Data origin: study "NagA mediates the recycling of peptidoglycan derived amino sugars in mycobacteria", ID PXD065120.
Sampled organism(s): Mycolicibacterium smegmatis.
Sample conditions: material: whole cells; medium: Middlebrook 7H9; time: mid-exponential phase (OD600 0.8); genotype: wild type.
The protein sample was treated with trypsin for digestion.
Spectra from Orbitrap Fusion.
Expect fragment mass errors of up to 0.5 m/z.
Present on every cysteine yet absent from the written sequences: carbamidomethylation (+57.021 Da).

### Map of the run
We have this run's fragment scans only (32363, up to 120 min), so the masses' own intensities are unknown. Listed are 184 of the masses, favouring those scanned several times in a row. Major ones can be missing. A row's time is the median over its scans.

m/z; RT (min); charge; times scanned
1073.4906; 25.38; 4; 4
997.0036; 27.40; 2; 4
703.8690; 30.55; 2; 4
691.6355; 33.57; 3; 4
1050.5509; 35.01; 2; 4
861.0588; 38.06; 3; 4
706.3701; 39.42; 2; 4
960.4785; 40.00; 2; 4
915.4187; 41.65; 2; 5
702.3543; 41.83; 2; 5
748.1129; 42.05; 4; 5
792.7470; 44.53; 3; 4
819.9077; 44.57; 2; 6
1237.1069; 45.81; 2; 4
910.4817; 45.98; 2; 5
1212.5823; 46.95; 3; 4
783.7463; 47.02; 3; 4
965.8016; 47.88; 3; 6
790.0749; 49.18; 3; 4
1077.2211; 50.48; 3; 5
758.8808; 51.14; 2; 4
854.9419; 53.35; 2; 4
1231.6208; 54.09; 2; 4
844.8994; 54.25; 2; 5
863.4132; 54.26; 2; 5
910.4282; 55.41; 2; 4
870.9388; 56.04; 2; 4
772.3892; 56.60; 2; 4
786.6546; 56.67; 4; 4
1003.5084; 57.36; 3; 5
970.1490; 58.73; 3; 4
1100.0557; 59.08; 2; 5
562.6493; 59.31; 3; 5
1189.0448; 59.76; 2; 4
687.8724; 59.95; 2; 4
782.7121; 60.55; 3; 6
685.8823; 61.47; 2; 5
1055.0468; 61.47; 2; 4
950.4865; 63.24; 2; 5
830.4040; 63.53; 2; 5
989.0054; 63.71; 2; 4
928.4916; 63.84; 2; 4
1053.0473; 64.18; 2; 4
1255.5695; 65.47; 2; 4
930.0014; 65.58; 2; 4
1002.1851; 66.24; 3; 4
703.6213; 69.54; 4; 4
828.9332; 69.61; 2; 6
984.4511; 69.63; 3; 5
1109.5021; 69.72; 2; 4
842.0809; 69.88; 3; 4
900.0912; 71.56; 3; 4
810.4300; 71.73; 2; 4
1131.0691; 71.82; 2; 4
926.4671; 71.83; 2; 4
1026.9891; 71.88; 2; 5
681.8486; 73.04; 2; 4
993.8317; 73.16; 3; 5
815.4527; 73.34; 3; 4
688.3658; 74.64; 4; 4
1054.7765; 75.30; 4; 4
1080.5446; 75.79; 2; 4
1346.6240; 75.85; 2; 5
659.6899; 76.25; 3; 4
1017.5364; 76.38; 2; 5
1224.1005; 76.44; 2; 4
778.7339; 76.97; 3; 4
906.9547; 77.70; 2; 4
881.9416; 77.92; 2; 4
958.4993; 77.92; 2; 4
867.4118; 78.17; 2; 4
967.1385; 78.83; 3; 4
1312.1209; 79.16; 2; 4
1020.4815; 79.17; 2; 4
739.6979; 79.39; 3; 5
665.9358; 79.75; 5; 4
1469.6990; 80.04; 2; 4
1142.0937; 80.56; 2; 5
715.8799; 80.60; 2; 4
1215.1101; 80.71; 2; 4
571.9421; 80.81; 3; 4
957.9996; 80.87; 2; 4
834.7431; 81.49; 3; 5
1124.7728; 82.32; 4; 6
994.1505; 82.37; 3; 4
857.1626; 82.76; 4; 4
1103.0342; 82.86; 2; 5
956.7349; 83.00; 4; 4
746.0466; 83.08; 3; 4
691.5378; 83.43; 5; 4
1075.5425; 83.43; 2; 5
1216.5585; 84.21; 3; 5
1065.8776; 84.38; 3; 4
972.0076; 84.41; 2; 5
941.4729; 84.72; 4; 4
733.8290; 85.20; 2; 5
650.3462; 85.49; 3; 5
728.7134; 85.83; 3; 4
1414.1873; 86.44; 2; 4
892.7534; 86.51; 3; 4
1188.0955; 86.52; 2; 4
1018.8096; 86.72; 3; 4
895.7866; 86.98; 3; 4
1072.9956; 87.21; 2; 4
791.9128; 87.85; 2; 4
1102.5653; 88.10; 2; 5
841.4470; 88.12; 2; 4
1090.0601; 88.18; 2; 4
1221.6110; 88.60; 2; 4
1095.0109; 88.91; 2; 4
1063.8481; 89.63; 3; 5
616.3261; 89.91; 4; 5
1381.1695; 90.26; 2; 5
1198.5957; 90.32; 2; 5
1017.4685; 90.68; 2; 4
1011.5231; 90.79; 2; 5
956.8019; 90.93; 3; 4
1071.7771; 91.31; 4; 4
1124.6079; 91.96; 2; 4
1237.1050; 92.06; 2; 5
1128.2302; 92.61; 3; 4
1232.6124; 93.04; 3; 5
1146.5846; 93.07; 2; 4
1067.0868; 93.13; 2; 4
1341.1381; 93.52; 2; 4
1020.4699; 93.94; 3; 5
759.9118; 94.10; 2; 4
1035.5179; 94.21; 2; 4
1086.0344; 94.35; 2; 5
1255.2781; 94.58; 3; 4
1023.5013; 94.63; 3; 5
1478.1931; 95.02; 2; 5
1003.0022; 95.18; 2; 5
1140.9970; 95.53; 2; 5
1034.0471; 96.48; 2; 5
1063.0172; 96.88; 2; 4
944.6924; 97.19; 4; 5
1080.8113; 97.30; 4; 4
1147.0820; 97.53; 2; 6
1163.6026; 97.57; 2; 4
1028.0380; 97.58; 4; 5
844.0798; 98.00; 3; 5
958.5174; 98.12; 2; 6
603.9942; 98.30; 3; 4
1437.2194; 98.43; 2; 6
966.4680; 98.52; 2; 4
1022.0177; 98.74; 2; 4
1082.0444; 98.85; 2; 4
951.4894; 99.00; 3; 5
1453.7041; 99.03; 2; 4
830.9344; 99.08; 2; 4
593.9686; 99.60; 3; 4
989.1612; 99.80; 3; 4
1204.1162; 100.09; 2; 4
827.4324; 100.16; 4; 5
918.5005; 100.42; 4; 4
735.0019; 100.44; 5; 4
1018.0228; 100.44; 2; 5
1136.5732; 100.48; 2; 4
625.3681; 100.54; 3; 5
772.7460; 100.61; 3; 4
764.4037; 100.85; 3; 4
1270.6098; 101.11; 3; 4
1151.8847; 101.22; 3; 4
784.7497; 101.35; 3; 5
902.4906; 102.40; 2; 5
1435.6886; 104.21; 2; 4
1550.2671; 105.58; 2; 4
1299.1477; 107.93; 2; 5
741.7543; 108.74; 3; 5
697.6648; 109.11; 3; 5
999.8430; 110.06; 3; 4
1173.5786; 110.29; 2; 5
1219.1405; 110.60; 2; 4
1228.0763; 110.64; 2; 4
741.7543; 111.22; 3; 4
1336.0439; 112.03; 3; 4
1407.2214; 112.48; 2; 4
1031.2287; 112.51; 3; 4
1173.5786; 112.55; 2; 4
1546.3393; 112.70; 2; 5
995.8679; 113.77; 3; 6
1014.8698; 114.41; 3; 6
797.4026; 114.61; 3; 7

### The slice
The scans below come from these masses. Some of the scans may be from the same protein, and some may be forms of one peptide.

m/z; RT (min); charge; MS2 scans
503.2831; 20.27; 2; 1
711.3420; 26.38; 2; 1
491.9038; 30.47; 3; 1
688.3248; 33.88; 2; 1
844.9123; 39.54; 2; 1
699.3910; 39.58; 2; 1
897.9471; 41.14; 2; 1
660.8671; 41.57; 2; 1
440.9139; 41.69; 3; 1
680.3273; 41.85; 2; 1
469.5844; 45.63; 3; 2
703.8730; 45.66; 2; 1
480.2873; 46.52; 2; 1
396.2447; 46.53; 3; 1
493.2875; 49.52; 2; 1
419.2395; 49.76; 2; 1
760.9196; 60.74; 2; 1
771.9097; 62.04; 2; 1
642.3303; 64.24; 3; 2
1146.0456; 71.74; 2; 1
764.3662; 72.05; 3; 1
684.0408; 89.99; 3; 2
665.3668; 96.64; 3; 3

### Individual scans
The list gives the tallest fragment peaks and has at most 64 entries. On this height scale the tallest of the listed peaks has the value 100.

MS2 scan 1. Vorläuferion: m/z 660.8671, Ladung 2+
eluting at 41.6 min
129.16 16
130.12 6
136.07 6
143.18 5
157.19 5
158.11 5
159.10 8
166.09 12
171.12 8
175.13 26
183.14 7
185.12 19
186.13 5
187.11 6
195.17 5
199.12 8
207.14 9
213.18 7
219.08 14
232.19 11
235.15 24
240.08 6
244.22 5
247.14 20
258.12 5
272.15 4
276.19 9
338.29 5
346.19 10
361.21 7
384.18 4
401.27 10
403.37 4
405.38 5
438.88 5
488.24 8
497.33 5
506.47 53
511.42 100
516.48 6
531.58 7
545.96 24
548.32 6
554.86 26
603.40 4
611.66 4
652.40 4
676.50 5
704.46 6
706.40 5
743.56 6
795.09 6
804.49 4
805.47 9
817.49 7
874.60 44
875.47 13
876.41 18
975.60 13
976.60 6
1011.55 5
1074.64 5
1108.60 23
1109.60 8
Peptide call: VIPHGLTAELDR [99%]
From: Phosphoribosylformylglycinamidine cyclo-ligase (purM, A0R4D8)
What each peak is:
175.13,y1
403.37,y3
603.40,y5
704.46,y6
817.49,y7
874.60,y8
1011.55,y9
506.47,y9²⁺
1108.60,y10
554.86,y10²⁺
213.18,b2
157.19,y1-H2O
158.11,y1-NH3
272.15,y2-H2O
545.96,y10-H2O²⁺
195.17,b2-H2O
185.12,a2
875.47,y8 isotope
1109.60,y10 isotope

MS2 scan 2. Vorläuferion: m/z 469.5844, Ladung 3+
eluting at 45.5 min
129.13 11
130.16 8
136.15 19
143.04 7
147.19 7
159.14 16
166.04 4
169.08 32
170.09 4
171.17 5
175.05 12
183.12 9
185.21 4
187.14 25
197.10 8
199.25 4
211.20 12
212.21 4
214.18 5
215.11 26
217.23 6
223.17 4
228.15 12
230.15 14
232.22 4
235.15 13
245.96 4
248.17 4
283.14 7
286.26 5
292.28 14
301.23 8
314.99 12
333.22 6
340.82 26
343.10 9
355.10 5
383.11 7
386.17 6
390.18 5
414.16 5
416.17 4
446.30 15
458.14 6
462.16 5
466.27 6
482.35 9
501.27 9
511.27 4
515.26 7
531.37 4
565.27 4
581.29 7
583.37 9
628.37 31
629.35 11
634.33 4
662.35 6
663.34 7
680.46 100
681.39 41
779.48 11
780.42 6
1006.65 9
Peptide call: VDADGGLVPHLSAR [99%]
From: Peroxynitrite isomerase 2 (MSMEG_5792, A0R4D2)
What each peak is:
175.05,y1
333.22,y3
446.30,y4
583.37,y5
680.46,y6
340.82,y6²⁺
779.48,y7
390.18,y7²⁺
1006.65,y10
215.11,b2
286.26,b3
458.14,b5
515.26,b6
628.37,b7
314.99,b7²⁺
581.29,b12²⁺
228.15,y2-H2O
565.27,y5-H2O
662.35,y6-H2O
663.34,y6-NH3
197.10,b2-H2O
383.11,b4-H2O
187.14,a2
292.28,y5²⁺ or y8-H2O³⁺
629.35,b7 isotope
681.39,y6 isotope
780.42,y7 isotope

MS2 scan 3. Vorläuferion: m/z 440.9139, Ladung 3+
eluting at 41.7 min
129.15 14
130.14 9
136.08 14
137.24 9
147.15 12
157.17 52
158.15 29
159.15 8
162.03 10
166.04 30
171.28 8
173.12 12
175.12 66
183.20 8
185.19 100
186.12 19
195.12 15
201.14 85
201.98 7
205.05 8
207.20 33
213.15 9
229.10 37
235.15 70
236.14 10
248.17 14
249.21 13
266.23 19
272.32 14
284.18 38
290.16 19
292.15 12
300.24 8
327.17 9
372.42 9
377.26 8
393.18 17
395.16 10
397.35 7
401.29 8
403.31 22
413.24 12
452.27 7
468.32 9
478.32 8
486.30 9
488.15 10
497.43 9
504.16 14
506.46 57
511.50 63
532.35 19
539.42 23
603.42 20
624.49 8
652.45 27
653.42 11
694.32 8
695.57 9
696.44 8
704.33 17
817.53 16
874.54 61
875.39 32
Same neutral mass as scan 1, in a different charge state and at about the same time. Shared peaks include scan 1's b2, y1, y3, y5, y6, y7, y8 and y9²⁺.
Peptide call: VIPHGLTAELDR [99%]
From: Phosphoribosylformylglycinamidine cyclo-ligase (purM, A0R4D8)
What each peak is:
175.12,y1
290.16,y2
403.31,y3
532.35,y4
603.42,y5
704.33,y6
817.53,y7
874.54,y8
506.46,y9²⁺
213.15,b2
157.17,y1-H2O
486.30,b5-H2O
300.24,b6-H2O²⁺
185.19,a2
875.39,y8 isotope

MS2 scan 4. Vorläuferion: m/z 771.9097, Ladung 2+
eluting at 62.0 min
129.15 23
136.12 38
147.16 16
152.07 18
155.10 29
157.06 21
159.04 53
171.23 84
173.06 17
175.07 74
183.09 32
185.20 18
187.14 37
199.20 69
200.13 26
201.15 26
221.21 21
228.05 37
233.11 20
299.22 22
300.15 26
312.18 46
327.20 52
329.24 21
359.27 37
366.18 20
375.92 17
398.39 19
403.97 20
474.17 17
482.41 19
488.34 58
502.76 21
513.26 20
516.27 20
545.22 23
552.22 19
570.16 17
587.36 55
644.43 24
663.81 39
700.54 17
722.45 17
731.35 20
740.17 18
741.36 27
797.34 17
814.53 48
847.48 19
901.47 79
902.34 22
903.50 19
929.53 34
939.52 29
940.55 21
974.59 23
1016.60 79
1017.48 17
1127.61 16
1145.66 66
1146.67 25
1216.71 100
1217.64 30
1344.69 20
Peptide call: VVQAESDNLVEALR [99%]
From: Peptidase (MSMEG_5523, A0R3M2)
What each peak is:
175.07,y1
359.27,y3
488.34,y4
587.36,y5
700.54,y6
814.53,y7
929.53,y8
1016.60,y9
1145.66,y10
1216.71,y11
1344.69,y12
722.45,y13²⁺
199.20,b2
327.20,b3
398.39,b4
157.06,y1-H2O
1127.61,y10-H2O
939.52,b9-NH3
171.23,a2
299.22,a3
940.55,b9-NH3 isotope
1017.48,y9 isotope
1146.67,y10 isotope
1217.64,y11 isotope

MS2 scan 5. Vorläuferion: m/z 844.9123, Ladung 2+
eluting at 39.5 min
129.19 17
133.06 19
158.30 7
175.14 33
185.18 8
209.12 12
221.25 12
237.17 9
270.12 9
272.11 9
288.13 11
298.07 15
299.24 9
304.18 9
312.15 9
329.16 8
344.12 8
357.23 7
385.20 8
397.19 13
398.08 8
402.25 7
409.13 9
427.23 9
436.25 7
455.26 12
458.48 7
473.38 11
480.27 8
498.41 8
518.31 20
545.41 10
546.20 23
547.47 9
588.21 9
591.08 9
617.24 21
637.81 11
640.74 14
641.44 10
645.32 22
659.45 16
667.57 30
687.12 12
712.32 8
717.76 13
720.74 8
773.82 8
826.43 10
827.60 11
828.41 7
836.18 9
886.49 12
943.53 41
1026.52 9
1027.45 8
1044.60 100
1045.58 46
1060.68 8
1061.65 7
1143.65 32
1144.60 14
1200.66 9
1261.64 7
Peptide call: TFCHVTGGGLAGNLER [99%]
From: Phosphoribosylformylglycinamidine cyclo-ligase (purM, A0R4D8)
What each peak is:
175.14,y1
304.18,y2
588.21,y5
659.45,y6
886.49,y9
943.53,y10
1044.60,y11
1143.65,y12
720.74,y14²⁺
409.13,b3
546.20,b4
645.32,b5
1026.52,y11-H2O
221.25,a2
518.31,a4
617.24,a5
836.18,precursor-H2O²⁺
1045.58,y11 isotope
1144.60,y12 isotope

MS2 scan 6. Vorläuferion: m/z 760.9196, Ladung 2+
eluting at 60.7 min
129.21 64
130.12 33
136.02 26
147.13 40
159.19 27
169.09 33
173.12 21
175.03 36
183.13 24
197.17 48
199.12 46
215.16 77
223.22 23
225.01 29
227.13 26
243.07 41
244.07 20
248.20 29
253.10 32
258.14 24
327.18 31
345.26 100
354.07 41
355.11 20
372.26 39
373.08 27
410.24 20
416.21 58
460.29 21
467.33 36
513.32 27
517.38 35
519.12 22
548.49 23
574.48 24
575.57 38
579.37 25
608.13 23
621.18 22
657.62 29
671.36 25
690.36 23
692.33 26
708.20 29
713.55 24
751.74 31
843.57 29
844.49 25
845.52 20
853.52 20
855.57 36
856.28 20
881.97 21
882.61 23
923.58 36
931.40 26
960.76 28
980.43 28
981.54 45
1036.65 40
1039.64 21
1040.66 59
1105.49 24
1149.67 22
Peptide call: ELELIDHIAAAPTK [99%]
From: Amino acid-binding ACT (MSMEI_2303, I7FJ13)
What each peak is:
147.13,y1
248.20,y2
345.26,y3
416.21,y4
671.36,y7
923.58,y9
1036.65,y10
519.12,y10²⁺
1149.67,y11
575.57,y11²⁺
243.07,b2
372.26,b3
713.55,b6
1105.49,b10
129.21,y1-H2O
467.33,b4-H2O
215.16,a2
751.74,precursor-H2O²⁺

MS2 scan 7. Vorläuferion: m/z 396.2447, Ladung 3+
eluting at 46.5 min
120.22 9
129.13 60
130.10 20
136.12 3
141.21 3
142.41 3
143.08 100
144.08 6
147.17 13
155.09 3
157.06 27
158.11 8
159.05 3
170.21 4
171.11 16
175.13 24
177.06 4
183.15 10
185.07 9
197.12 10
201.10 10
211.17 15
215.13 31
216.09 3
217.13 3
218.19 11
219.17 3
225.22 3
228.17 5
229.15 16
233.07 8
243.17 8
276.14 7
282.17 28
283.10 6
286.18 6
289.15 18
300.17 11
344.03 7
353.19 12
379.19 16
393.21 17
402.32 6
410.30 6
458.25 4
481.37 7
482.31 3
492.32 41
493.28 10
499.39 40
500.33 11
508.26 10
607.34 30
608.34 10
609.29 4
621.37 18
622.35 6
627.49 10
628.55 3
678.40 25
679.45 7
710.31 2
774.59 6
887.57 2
Peptide call: AVELFKPLAAK [99%]
From: Phosphoribosylformylglycinamidine cyclo-ligase (purM, A0R4D8)
What each peak is:
147.17,y1
218.19,y2
289.15,y3
402.32,y4
499.39,y5
627.49,y6
774.59,y7
887.57,y8
171.11,b2
300.17,b3
393.21,b7²⁺
129.13,y1-H2O
201.10,y2-NH3
282.17,b3-H2O
143.08,a2
120.22,immonium F
500.33,y5 isotope
628.55,y6 isotope

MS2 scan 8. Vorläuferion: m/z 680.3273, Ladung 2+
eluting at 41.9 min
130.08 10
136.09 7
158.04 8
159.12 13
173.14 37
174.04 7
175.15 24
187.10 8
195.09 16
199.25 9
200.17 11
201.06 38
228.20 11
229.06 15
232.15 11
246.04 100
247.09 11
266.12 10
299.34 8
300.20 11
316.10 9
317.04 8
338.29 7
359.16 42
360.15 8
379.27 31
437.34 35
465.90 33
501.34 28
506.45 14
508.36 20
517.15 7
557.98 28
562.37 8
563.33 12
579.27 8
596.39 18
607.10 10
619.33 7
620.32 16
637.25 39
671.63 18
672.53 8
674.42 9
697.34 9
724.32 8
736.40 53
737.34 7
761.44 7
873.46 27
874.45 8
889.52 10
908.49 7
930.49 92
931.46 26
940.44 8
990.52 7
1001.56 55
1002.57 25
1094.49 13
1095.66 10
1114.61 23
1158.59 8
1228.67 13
Peptide call: MNLAGHVEEFGR [99%]
From: Phosphoribosylformylglycinamidine cyclo-ligase (purM, A0R4D8)
What each peak is:
175.15,y1
232.15,y2
379.27,y3
508.36,y4
637.25,y5
736.40,y6
873.46,y7
437.34,y7²⁺
930.49,y8
465.90,y8²⁺
1001.56,y9
501.34,y9²⁺
1114.61,y10
557.98,y10²⁺
1228.67,y11
246.04,b2
359.16,b3
158.04,y1-NH3
619.33,y5-H2O
620.32,y5-NH3
228.20,b2-H2O
229.06,b2-NH3
671.63,precursor-H2O²⁺
360.15,b3 isotope
737.34,y6 isotope
874.45,y7 isotope
931.46,y8 isotope
1002.57,y9 isotope

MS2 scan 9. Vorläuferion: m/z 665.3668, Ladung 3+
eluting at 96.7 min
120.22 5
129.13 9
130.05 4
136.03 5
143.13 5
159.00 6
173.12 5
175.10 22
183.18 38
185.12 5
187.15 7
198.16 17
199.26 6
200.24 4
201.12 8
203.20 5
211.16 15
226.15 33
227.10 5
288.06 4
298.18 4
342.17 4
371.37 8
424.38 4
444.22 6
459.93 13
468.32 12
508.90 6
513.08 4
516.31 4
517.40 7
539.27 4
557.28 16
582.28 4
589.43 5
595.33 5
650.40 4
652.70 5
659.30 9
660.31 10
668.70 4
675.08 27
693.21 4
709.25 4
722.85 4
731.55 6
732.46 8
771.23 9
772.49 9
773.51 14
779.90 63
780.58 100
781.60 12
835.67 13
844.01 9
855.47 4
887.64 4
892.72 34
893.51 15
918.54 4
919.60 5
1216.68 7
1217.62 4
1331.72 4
Peptide call: PLPQPISVEDFFRPPVR [99%]
From: Peptidase (MSMEG_5523, A0R3M2)
What each peak is:
175.10,y1
371.37,y3
468.32,y4
918.54,y7
459.93,y7²⁺
517.40,y8²⁺
675.08,y11²⁺
731.55,y12²⁺
779.90,y13²⁺
844.01,y14²⁺
892.72,y15²⁺
211.16,b2
1331.72,y11-NH3
516.31,b5-NH3
183.18,a2
557.28,y14-H2O³⁺ or y14-NH3³⁺
659.30,precursor-H2O³⁺
120.22,immonium F

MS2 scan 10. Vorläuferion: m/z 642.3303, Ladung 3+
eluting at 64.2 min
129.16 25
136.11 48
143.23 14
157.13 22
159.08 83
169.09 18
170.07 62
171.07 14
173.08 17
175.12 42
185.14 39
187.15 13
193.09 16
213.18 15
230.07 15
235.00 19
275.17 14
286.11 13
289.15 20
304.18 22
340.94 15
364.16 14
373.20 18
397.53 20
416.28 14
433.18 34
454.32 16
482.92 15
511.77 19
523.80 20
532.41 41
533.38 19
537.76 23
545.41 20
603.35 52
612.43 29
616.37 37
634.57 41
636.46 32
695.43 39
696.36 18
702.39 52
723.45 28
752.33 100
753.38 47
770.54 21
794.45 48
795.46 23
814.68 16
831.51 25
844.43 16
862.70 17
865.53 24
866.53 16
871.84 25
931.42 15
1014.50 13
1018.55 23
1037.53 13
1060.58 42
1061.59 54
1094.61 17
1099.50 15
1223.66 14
Peptide call: RLYGIVEGGDLGYVEER [99%]
From: Peroxynitrite isomerase 2 (MSMEG_5792, A0R4D2)
What each peak is:
175.12,y1
304.18,y2
433.18,y3
532.41,y4
695.43,y5
752.33,y6
865.53,y7
1037.53,y9
1094.61,y10
1223.66,y11
612.43,y11²⁺
603.35,b5
702.39,b6
831.51,b7
1060.58,b10
157.13,y1-H2O
286.11,y2-H2O
129.16,a1
416.28,b7²⁺ or b3-NH3
636.46,precursor-H2O³⁺
136.11,immonium Y
533.38,y4 isotope
696.36,y5 isotope
753.38,y6 isotope
866.53,y7 isotope

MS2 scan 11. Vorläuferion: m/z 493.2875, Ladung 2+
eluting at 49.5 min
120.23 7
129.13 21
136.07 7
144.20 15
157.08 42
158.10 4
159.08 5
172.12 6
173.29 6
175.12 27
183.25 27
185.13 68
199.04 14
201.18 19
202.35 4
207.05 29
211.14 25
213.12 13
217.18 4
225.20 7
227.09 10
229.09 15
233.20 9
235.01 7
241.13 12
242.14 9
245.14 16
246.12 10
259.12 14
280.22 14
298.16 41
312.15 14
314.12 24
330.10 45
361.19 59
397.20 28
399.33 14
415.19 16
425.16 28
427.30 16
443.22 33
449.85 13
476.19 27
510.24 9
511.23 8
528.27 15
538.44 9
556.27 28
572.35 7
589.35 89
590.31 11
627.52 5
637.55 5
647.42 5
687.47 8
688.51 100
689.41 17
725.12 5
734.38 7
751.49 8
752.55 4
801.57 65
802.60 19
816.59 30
Peptide call: SPLVLDVSR [99%]
From: Metal-binding protein, possibly nucleic-acid binding protein (MSMEG_2417, A0QV19)
What each peak is:
175.12,y1
361.19,y3
476.19,y4
589.35,y5
688.51,y6
801.57,y7
449.85,y8²⁺
185.13,b2
298.16,b3
397.20,b4
510.24,b5
245.14,y2-NH3
572.35,y5-NH3
280.22,b3-H2O
157.08,a2
590.31,y5 isotope
689.41,y6 isotope
802.60,y7 isotope

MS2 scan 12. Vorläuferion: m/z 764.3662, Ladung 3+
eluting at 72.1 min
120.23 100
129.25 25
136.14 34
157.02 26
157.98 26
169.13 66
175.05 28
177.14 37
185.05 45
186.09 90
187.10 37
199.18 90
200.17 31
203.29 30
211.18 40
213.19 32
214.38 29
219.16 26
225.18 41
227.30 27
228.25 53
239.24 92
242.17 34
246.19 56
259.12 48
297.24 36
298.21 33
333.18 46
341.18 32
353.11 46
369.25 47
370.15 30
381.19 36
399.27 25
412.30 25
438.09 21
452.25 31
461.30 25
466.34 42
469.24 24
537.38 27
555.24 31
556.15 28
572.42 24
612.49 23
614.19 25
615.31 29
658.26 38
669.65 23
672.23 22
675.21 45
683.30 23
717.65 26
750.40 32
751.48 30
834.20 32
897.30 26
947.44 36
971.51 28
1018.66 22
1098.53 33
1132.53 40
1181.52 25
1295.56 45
Peptide call: FGQQIVVSHDGGDYLNWEAR [90%]
From: Peroxynitrite isomerase 2 (MSMEG_5792, A0R4D2)
What each peak is:
175.05,y1
246.19,y2
675.21,y5
1295.56,y11
333.18,b3
461.30,b4
157.02,y1-H2O
228.25,y2-H2O
177.14,a2
120.23,immonium F
136.14,immonium Y

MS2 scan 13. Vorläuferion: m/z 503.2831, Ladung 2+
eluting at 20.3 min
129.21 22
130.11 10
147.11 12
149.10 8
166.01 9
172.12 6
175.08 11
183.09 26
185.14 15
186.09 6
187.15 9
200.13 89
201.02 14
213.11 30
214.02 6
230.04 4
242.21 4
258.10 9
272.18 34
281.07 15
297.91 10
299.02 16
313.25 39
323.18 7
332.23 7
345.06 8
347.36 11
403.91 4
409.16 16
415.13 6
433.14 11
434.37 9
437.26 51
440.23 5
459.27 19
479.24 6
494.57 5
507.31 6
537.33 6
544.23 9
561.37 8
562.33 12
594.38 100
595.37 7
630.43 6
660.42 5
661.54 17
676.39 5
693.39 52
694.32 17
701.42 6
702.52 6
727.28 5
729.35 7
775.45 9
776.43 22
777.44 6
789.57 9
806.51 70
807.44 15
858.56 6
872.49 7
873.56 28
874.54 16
Peptide call: AQLVGQHPR [99%]
From: Phosphoribosylformylglycinamidine cyclo-ligase (purM, A0R4D8)
What each peak is:
175.08,y1
272.18,y2
409.16,y3
537.33,y4
594.38,y5
297.91,y5²⁺
693.39,y6
347.36,y6²⁺
806.51,y7
403.91,y7²⁺
200.13,b2
313.25,b3
676.39,y6-NH3
183.09,b2-NH3
172.12,a2
595.37,y5 isotope
694.32,y6 isotope
807.44,y7 isotope

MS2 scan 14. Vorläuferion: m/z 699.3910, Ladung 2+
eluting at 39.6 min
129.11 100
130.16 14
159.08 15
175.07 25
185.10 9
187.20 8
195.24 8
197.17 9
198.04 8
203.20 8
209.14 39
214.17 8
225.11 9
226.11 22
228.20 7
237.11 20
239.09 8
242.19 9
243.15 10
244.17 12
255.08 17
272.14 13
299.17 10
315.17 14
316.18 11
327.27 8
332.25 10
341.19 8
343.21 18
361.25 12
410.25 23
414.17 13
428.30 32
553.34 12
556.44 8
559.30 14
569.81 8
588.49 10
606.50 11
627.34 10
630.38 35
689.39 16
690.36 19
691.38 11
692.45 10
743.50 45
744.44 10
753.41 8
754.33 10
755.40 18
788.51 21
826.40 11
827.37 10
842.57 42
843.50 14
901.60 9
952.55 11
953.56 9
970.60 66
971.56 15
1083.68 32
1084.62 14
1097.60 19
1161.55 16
Peptide call: ADKLQVLASEAPR [99%]
From: Amino acid-binding ACT (MSMEI_2303, I7FJ13)
What each peak is:
175.07,y1
272.14,y2
343.21,y3
559.30,y5
630.38,y6
743.50,y7
842.57,y8
970.60,y9
1083.68,y10
606.50,y11²⁺
187.20,b2
315.17,b3
428.30,b4
556.44,b5
952.55,y9-H2O
410.25,b4-H2O
159.08,a2
690.36,precursor-H2O²⁺
744.44,y7 isotope
843.50,y8 isotope
971.56,y9 isotope
1084.62,y10 isotope

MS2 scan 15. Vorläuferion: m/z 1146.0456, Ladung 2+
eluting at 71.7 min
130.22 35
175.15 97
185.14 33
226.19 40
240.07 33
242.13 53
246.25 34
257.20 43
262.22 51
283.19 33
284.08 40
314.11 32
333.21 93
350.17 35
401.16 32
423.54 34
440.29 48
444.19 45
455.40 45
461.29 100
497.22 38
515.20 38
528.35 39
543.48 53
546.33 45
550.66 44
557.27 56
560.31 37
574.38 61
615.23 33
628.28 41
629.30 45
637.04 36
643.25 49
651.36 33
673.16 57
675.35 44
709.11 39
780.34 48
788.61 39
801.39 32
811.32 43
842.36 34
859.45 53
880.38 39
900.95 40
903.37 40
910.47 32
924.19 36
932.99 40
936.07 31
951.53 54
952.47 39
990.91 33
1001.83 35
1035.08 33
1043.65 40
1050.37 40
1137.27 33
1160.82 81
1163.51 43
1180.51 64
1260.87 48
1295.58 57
Same neutral mass as scan 12, at another charge and at about the same time. Recurring here: that scan's b3, b4, y1, y2, y5 and y11.
Peptide call: FGQQIVVSHDGGDYLNWEAR [99%]
From: Peroxynitrite isomerase 2 (MSMEG_5792, A0R4D2)
What each peak is:
175.15,y1
246.25,y2
675.35,y5
951.53,y7
1180.51,y10
1295.58,y11
333.21,b3
461.29,b4
574.38,b5
859.45,b8
444.19,b4-NH3
557.27,b5-NH3
1137.27,precursor-H2O²⁺
952.47,y7 isotope

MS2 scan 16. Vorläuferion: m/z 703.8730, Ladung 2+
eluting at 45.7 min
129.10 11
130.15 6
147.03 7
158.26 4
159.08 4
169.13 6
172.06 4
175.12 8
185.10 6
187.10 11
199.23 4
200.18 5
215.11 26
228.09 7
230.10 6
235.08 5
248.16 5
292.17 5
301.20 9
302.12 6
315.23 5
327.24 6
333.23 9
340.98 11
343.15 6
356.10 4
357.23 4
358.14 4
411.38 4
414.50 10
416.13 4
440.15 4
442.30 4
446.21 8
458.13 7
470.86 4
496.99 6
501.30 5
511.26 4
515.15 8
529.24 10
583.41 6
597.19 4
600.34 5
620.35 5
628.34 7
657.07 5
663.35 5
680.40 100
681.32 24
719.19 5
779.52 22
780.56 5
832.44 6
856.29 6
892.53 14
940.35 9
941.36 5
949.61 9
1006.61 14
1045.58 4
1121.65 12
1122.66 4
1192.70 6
The same neutral mass as scan 2, at another charge and at about the same time. Recurring here: that scan's b7, y1, y3, y4, y5, y6, y7 and y10.
Peptide call: VDADGGLVPHLSAR [99%]
From: Peroxynitrite isomerase 2 (MSMEG_5792, A0R4D2)
What each peak is:
175.12,y1
333.23,y3
446.21,y4
583.41,y5
680.40,y6
779.52,y7
892.53,y8
949.61,y9
1006.61,y10
1121.65,y11
1192.70,y12
215.11,b2
458.13,b5
515.15,b6
628.34,b7
228.09,y2-H2O
315.23,y3-H2O
663.35,y6-NH3
440.15,b5-H2O
187.10,a2
600.34,a7
681.32,y6 isotope
780.56,y7 isotope
1122.66,y11 isotope

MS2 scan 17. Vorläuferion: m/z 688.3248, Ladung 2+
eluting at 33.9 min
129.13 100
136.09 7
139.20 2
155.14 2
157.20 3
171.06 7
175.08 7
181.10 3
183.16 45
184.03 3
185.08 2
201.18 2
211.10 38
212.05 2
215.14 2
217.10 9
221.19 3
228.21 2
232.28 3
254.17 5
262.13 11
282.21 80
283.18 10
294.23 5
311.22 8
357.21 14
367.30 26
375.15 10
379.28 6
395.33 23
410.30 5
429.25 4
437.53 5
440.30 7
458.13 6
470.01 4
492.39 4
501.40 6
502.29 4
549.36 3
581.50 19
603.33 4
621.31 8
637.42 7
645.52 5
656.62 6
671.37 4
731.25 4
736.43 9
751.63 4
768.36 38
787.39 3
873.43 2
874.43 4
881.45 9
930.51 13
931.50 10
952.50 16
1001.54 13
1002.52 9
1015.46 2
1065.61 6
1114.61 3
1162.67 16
Compared with scan 8, the neutral mass is about 15.99 Da heavier. Shared peaks include scan 8's y3, y5, y6, y7, y8, y9, y9²⁺ and y10. Shifted by that mass: scan 8's b2 to 262.13, b3 to 375.15.
Peptide call: M[Oxidation]NLAGHVEEFGR [90%]
From: Phosphoribosylformylglycinamidine cyclo-ligase (purM, A0R4D8)
What each peak is:
175.08,y1
232.28,y2
379.28,y3
637.42,y5
736.43,y6
873.43,y7
930.51,y8
1001.54,y9
501.40,y9²⁺
1114.61,y10
262.13,b2
375.15,b3
157.20,y1-H2O
215.14,y2-NH3
357.21,b3-H2O
429.25,b4-NH3
931.50,y8 isotope
1002.52,y9 isotope

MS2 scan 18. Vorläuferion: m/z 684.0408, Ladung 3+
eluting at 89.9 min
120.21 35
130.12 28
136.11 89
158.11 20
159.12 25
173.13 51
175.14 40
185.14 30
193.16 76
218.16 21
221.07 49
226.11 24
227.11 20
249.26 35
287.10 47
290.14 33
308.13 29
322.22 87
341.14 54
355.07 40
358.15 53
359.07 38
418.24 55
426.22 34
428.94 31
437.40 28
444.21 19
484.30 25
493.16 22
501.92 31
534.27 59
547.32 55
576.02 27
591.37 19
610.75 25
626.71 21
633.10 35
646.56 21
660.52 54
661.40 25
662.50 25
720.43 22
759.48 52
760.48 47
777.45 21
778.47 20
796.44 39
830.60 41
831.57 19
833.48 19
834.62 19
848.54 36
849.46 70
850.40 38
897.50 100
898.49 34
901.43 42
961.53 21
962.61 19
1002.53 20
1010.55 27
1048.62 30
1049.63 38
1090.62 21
Peptide call: QVIHALDPQFAAVLEGVSR [99%]
From: Peptidase (MSMEG_5523, A0R3M2)
What each peak is:
175.14,y1
418.24,y4
547.32,y5
660.52,y6
759.48,y7
830.60,y8
901.43,y9
1048.62,y10
961.53,y18²⁺
341.14,b3
777.45,b7
1002.53,b9
501.92,b9²⁺
610.75,b11²⁺
646.56,b12²⁺
158.11,y1-NH3
120.21,immonium F
661.40,y6 isotope
831.57,y8 isotope

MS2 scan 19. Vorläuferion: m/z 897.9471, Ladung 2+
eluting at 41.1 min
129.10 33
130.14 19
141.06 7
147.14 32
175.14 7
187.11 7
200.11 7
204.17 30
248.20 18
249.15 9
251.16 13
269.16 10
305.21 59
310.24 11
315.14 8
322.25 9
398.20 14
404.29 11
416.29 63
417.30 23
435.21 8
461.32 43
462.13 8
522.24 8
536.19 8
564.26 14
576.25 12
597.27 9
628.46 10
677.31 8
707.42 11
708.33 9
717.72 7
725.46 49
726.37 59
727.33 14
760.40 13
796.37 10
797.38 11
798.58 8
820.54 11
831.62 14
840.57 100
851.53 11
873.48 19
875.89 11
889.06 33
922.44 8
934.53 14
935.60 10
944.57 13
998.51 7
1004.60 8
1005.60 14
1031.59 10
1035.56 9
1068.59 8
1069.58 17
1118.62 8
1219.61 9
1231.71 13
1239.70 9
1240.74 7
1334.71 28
Peptide call: DYREPVLASSTDGVGTK [99%]
From: Phosphoribosylformylglycinamidine cyclo-ligase (purM, A0R4D8)
What each peak is:
147.14,y1
248.20,y2
305.21,y3
404.29,y4
461.32,y5
576.25,y6
677.31,y7
851.53,y9
922.44,y10
1035.56,y11
1231.71,y13
840.57,y16²⁺
435.21,b3
564.26,b4
760.40,b6
873.48,b7
944.57,b8
1031.59,b9
1118.62,b10
1219.61,b11
1334.71,b12
129.10,y1-H2O
831.62,y16-H2O²⁺
251.16,a2
536.19,a4
889.06,precursor-H2O²⁺
462.13,y5 isotope

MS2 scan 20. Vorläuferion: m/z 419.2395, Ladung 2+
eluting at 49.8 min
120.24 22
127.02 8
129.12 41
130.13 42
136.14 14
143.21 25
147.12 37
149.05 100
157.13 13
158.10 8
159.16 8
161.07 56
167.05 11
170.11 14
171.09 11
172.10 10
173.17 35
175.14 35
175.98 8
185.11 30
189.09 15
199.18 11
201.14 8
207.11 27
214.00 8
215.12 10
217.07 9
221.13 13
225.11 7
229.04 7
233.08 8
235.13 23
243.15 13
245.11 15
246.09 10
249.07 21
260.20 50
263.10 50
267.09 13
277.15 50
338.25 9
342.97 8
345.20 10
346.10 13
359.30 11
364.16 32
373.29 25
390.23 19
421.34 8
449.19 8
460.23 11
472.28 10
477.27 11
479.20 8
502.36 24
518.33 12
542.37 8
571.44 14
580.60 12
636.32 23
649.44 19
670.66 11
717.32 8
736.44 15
Peptide call: TSFELLK [99%]
From: Peptidase (MSMEG_5523, A0R3M2)
What each peak is:
147.12,y1
260.20,y2
373.29,y3
502.36,y4
649.44,y5
736.44,y6
189.09,b2
129.12,y1-H2O
130.13,y1-NH3
161.07,a2
120.24,immonium F

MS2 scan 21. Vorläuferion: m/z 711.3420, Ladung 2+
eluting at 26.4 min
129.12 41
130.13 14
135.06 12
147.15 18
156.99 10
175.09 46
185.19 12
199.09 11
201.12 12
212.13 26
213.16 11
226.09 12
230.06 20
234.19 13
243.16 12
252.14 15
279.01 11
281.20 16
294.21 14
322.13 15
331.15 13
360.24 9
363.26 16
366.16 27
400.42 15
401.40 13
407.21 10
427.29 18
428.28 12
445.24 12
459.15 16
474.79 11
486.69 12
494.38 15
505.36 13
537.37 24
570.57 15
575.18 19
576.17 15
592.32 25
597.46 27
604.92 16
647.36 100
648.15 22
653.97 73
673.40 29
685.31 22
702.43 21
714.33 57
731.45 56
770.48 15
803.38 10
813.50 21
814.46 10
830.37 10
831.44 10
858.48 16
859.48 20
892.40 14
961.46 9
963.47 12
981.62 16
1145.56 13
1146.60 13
Peptide call: DNTNFVPESSRR [99%]
From: Pyridoxal-dependent decarboxylase (MSMEI_3426, I7GBI6)
What each peak is:
175.09,y1
505.36,y4
731.45,y6
830.37,y7
653.97,y11²⁺
230.06,b2
445.24,b4
592.32,b5
714.33,y6-NH3
212.13,b2-H2O
427.29,b4-H2O
575.18,b5-NH3
673.40,b6-H2O
331.15,b3 or y2
702.43,precursor-H2O²⁺

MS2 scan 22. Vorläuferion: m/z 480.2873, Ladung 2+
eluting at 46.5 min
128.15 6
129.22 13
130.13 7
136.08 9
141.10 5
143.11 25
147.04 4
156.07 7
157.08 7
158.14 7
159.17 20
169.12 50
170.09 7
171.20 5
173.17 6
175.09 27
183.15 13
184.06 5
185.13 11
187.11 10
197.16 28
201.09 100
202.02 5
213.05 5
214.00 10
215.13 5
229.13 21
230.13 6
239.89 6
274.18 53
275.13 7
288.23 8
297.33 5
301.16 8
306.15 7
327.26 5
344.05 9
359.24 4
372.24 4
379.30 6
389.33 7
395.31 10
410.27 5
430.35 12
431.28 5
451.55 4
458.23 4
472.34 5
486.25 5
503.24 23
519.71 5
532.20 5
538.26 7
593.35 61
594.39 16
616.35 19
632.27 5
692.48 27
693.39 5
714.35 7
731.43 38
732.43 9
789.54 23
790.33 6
Peptide call: AVPVYAALR [99%]
From: Pyridoxal-dependent decarboxylase (MSMEI_3426, I7GBI6)
What each peak is:
175.09,y1
288.23,y2
359.24,y3
430.35,y4
593.35,y5
692.48,y6
789.54,y7
395.31,y7²⁺
171.20,b2
158.14,y1-NH3
143.11,a2
136.08,immonium Y
431.28,y4 isotope
594.39,y5 isotope
693.39,y6 isotope

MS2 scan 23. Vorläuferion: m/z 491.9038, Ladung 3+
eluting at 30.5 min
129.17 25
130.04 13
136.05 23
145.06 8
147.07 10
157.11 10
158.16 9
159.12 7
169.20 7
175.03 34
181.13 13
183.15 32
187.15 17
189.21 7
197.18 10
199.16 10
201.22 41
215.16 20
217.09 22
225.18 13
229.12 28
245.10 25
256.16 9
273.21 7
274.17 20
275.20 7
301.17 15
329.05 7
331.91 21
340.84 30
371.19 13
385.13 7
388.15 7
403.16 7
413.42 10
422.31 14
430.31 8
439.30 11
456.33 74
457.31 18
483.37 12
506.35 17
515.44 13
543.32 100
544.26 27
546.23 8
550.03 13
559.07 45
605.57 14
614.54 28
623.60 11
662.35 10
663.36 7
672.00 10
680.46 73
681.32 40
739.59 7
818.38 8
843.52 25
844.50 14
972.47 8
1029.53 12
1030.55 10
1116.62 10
Peptide call: LDESGEYHSPALR [99%]
From: Peroxynitrite isomerase 2 (MSMEG_5792, A0R4D2)
What each peak is:
175.03,y1
456.33,y4
543.32,y5
680.46,y6
340.84,y6²⁺
843.52,y7
422.31,y7²⁺
972.47,y8
1029.53,y9
515.44,y9²⁺
1116.62,y10
559.07,y10²⁺
623.60,y11²⁺
229.12,b2
157.11,y1-H2O
439.30,y4-NH3
662.35,y6-H2O
331.91,y6-H2O²⁺
413.42,y7-H2O²⁺
506.35,y9-H2O²⁺
672.00,y12-H2O²⁺
201.22,a2
136.05,immonium Y
457.31,y4 isotope
544.26,y5 isotope
681.32,y6 isotope
844.50,y7 isotope

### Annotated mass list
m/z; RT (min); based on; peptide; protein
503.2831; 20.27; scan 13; AQLVGQHPR; purM
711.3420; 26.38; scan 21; DNTNFVPESSRR; Pyridoxal-dependent decarboxylase (I7GBI6)
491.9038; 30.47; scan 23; LDESGEYHSPALR; MSMEG_5792
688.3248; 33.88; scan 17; M[Oxidation]NLAGHVEEFGR; purM
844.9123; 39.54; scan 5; TFCHVTGGGLAGNLER; purM
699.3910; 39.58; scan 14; ADKLQVLASEAPR; Amino acid-binding ACT (I7FJ13)
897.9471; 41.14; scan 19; DYREPVLASSTDGVGTK; purM
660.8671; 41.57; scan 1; VIPHGLTAELDR; purM
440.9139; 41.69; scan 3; VIPHGLTAELDR; purM
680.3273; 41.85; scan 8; MNLAGHVEEFGR; purM
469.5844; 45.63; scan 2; VDADGGLVPHLSAR; MSMEG_5792
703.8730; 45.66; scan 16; VDADGGLVPHLSAR; MSMEG_5792
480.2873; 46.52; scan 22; AVPVYAALR; Pyridoxal-dependent decarboxylase (I7GBI6)
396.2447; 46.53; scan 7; AVELFKPLAAK; purM
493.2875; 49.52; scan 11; SPLVLDVSR; Metal-binding protein, possibly nucleic-acid binding protein (A0QV19)
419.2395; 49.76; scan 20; TSFELLK; Peptidase (A0R3M2)
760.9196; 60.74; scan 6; ELELIDHIAAAPTK; Amino acid-binding ACT (I7FJ13)
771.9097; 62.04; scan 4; VVQAESDNLVEALR; Peptidase (A0R3M2)
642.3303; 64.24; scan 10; RLYGIVEGGDLGYVEER; MSMEG_5792
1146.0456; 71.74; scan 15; FGQQIVVSHDGGDYLNWEAR; MSMEG_5792
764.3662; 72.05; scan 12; FGQQIVVSHDGGDYLNWEAR; MSMEG_5792
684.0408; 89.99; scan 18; QVIHALDPQFAAVLEGVSR; Peptidase (A0R3M2)
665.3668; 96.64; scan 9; PLPQPISVEDFFRPPVR; Peptidase (A0R3M2)

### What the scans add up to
- Scans 1, 3, 5, 7, 8, 13, 17 and 19: 6 peptides of Phosphoribosylformylglycinamidine cyclo-ligase (purM, A0R4D8). These scans cover residues 28-38, 60-76, 213-224, 252-279 and 351-359 of its 360 residues.
- Scans 2, 10, 12, 15, 16 and 23: 4 peptides of Peroxynitrite isomerase 2 (MSMEG_5792, A0R4D2). These scans cover residues 82-101, 105-117 and 182-212 of its 218 residues.
- Scans 4, 9, 18 and 20: 4 peptides of Peptidase (MSMEG_5523, A0R3M2). These scans cover residues 2-18, 112-118, 282-300 and 565-578 of its 617 residues.
- Scans 6 and 14: 2 peptides of Amino acid-binding ACT (MSMEI_2303, I7FJ13). These scans cover residues 88-114 of its 219 residues.
- Scans 21 and 22: 2 peptides of Pyridoxal-dependent decarboxylase (MSMEI_3426, I7GBI6). These scans cover residues 329-340 and 343-351 of its 465 residues.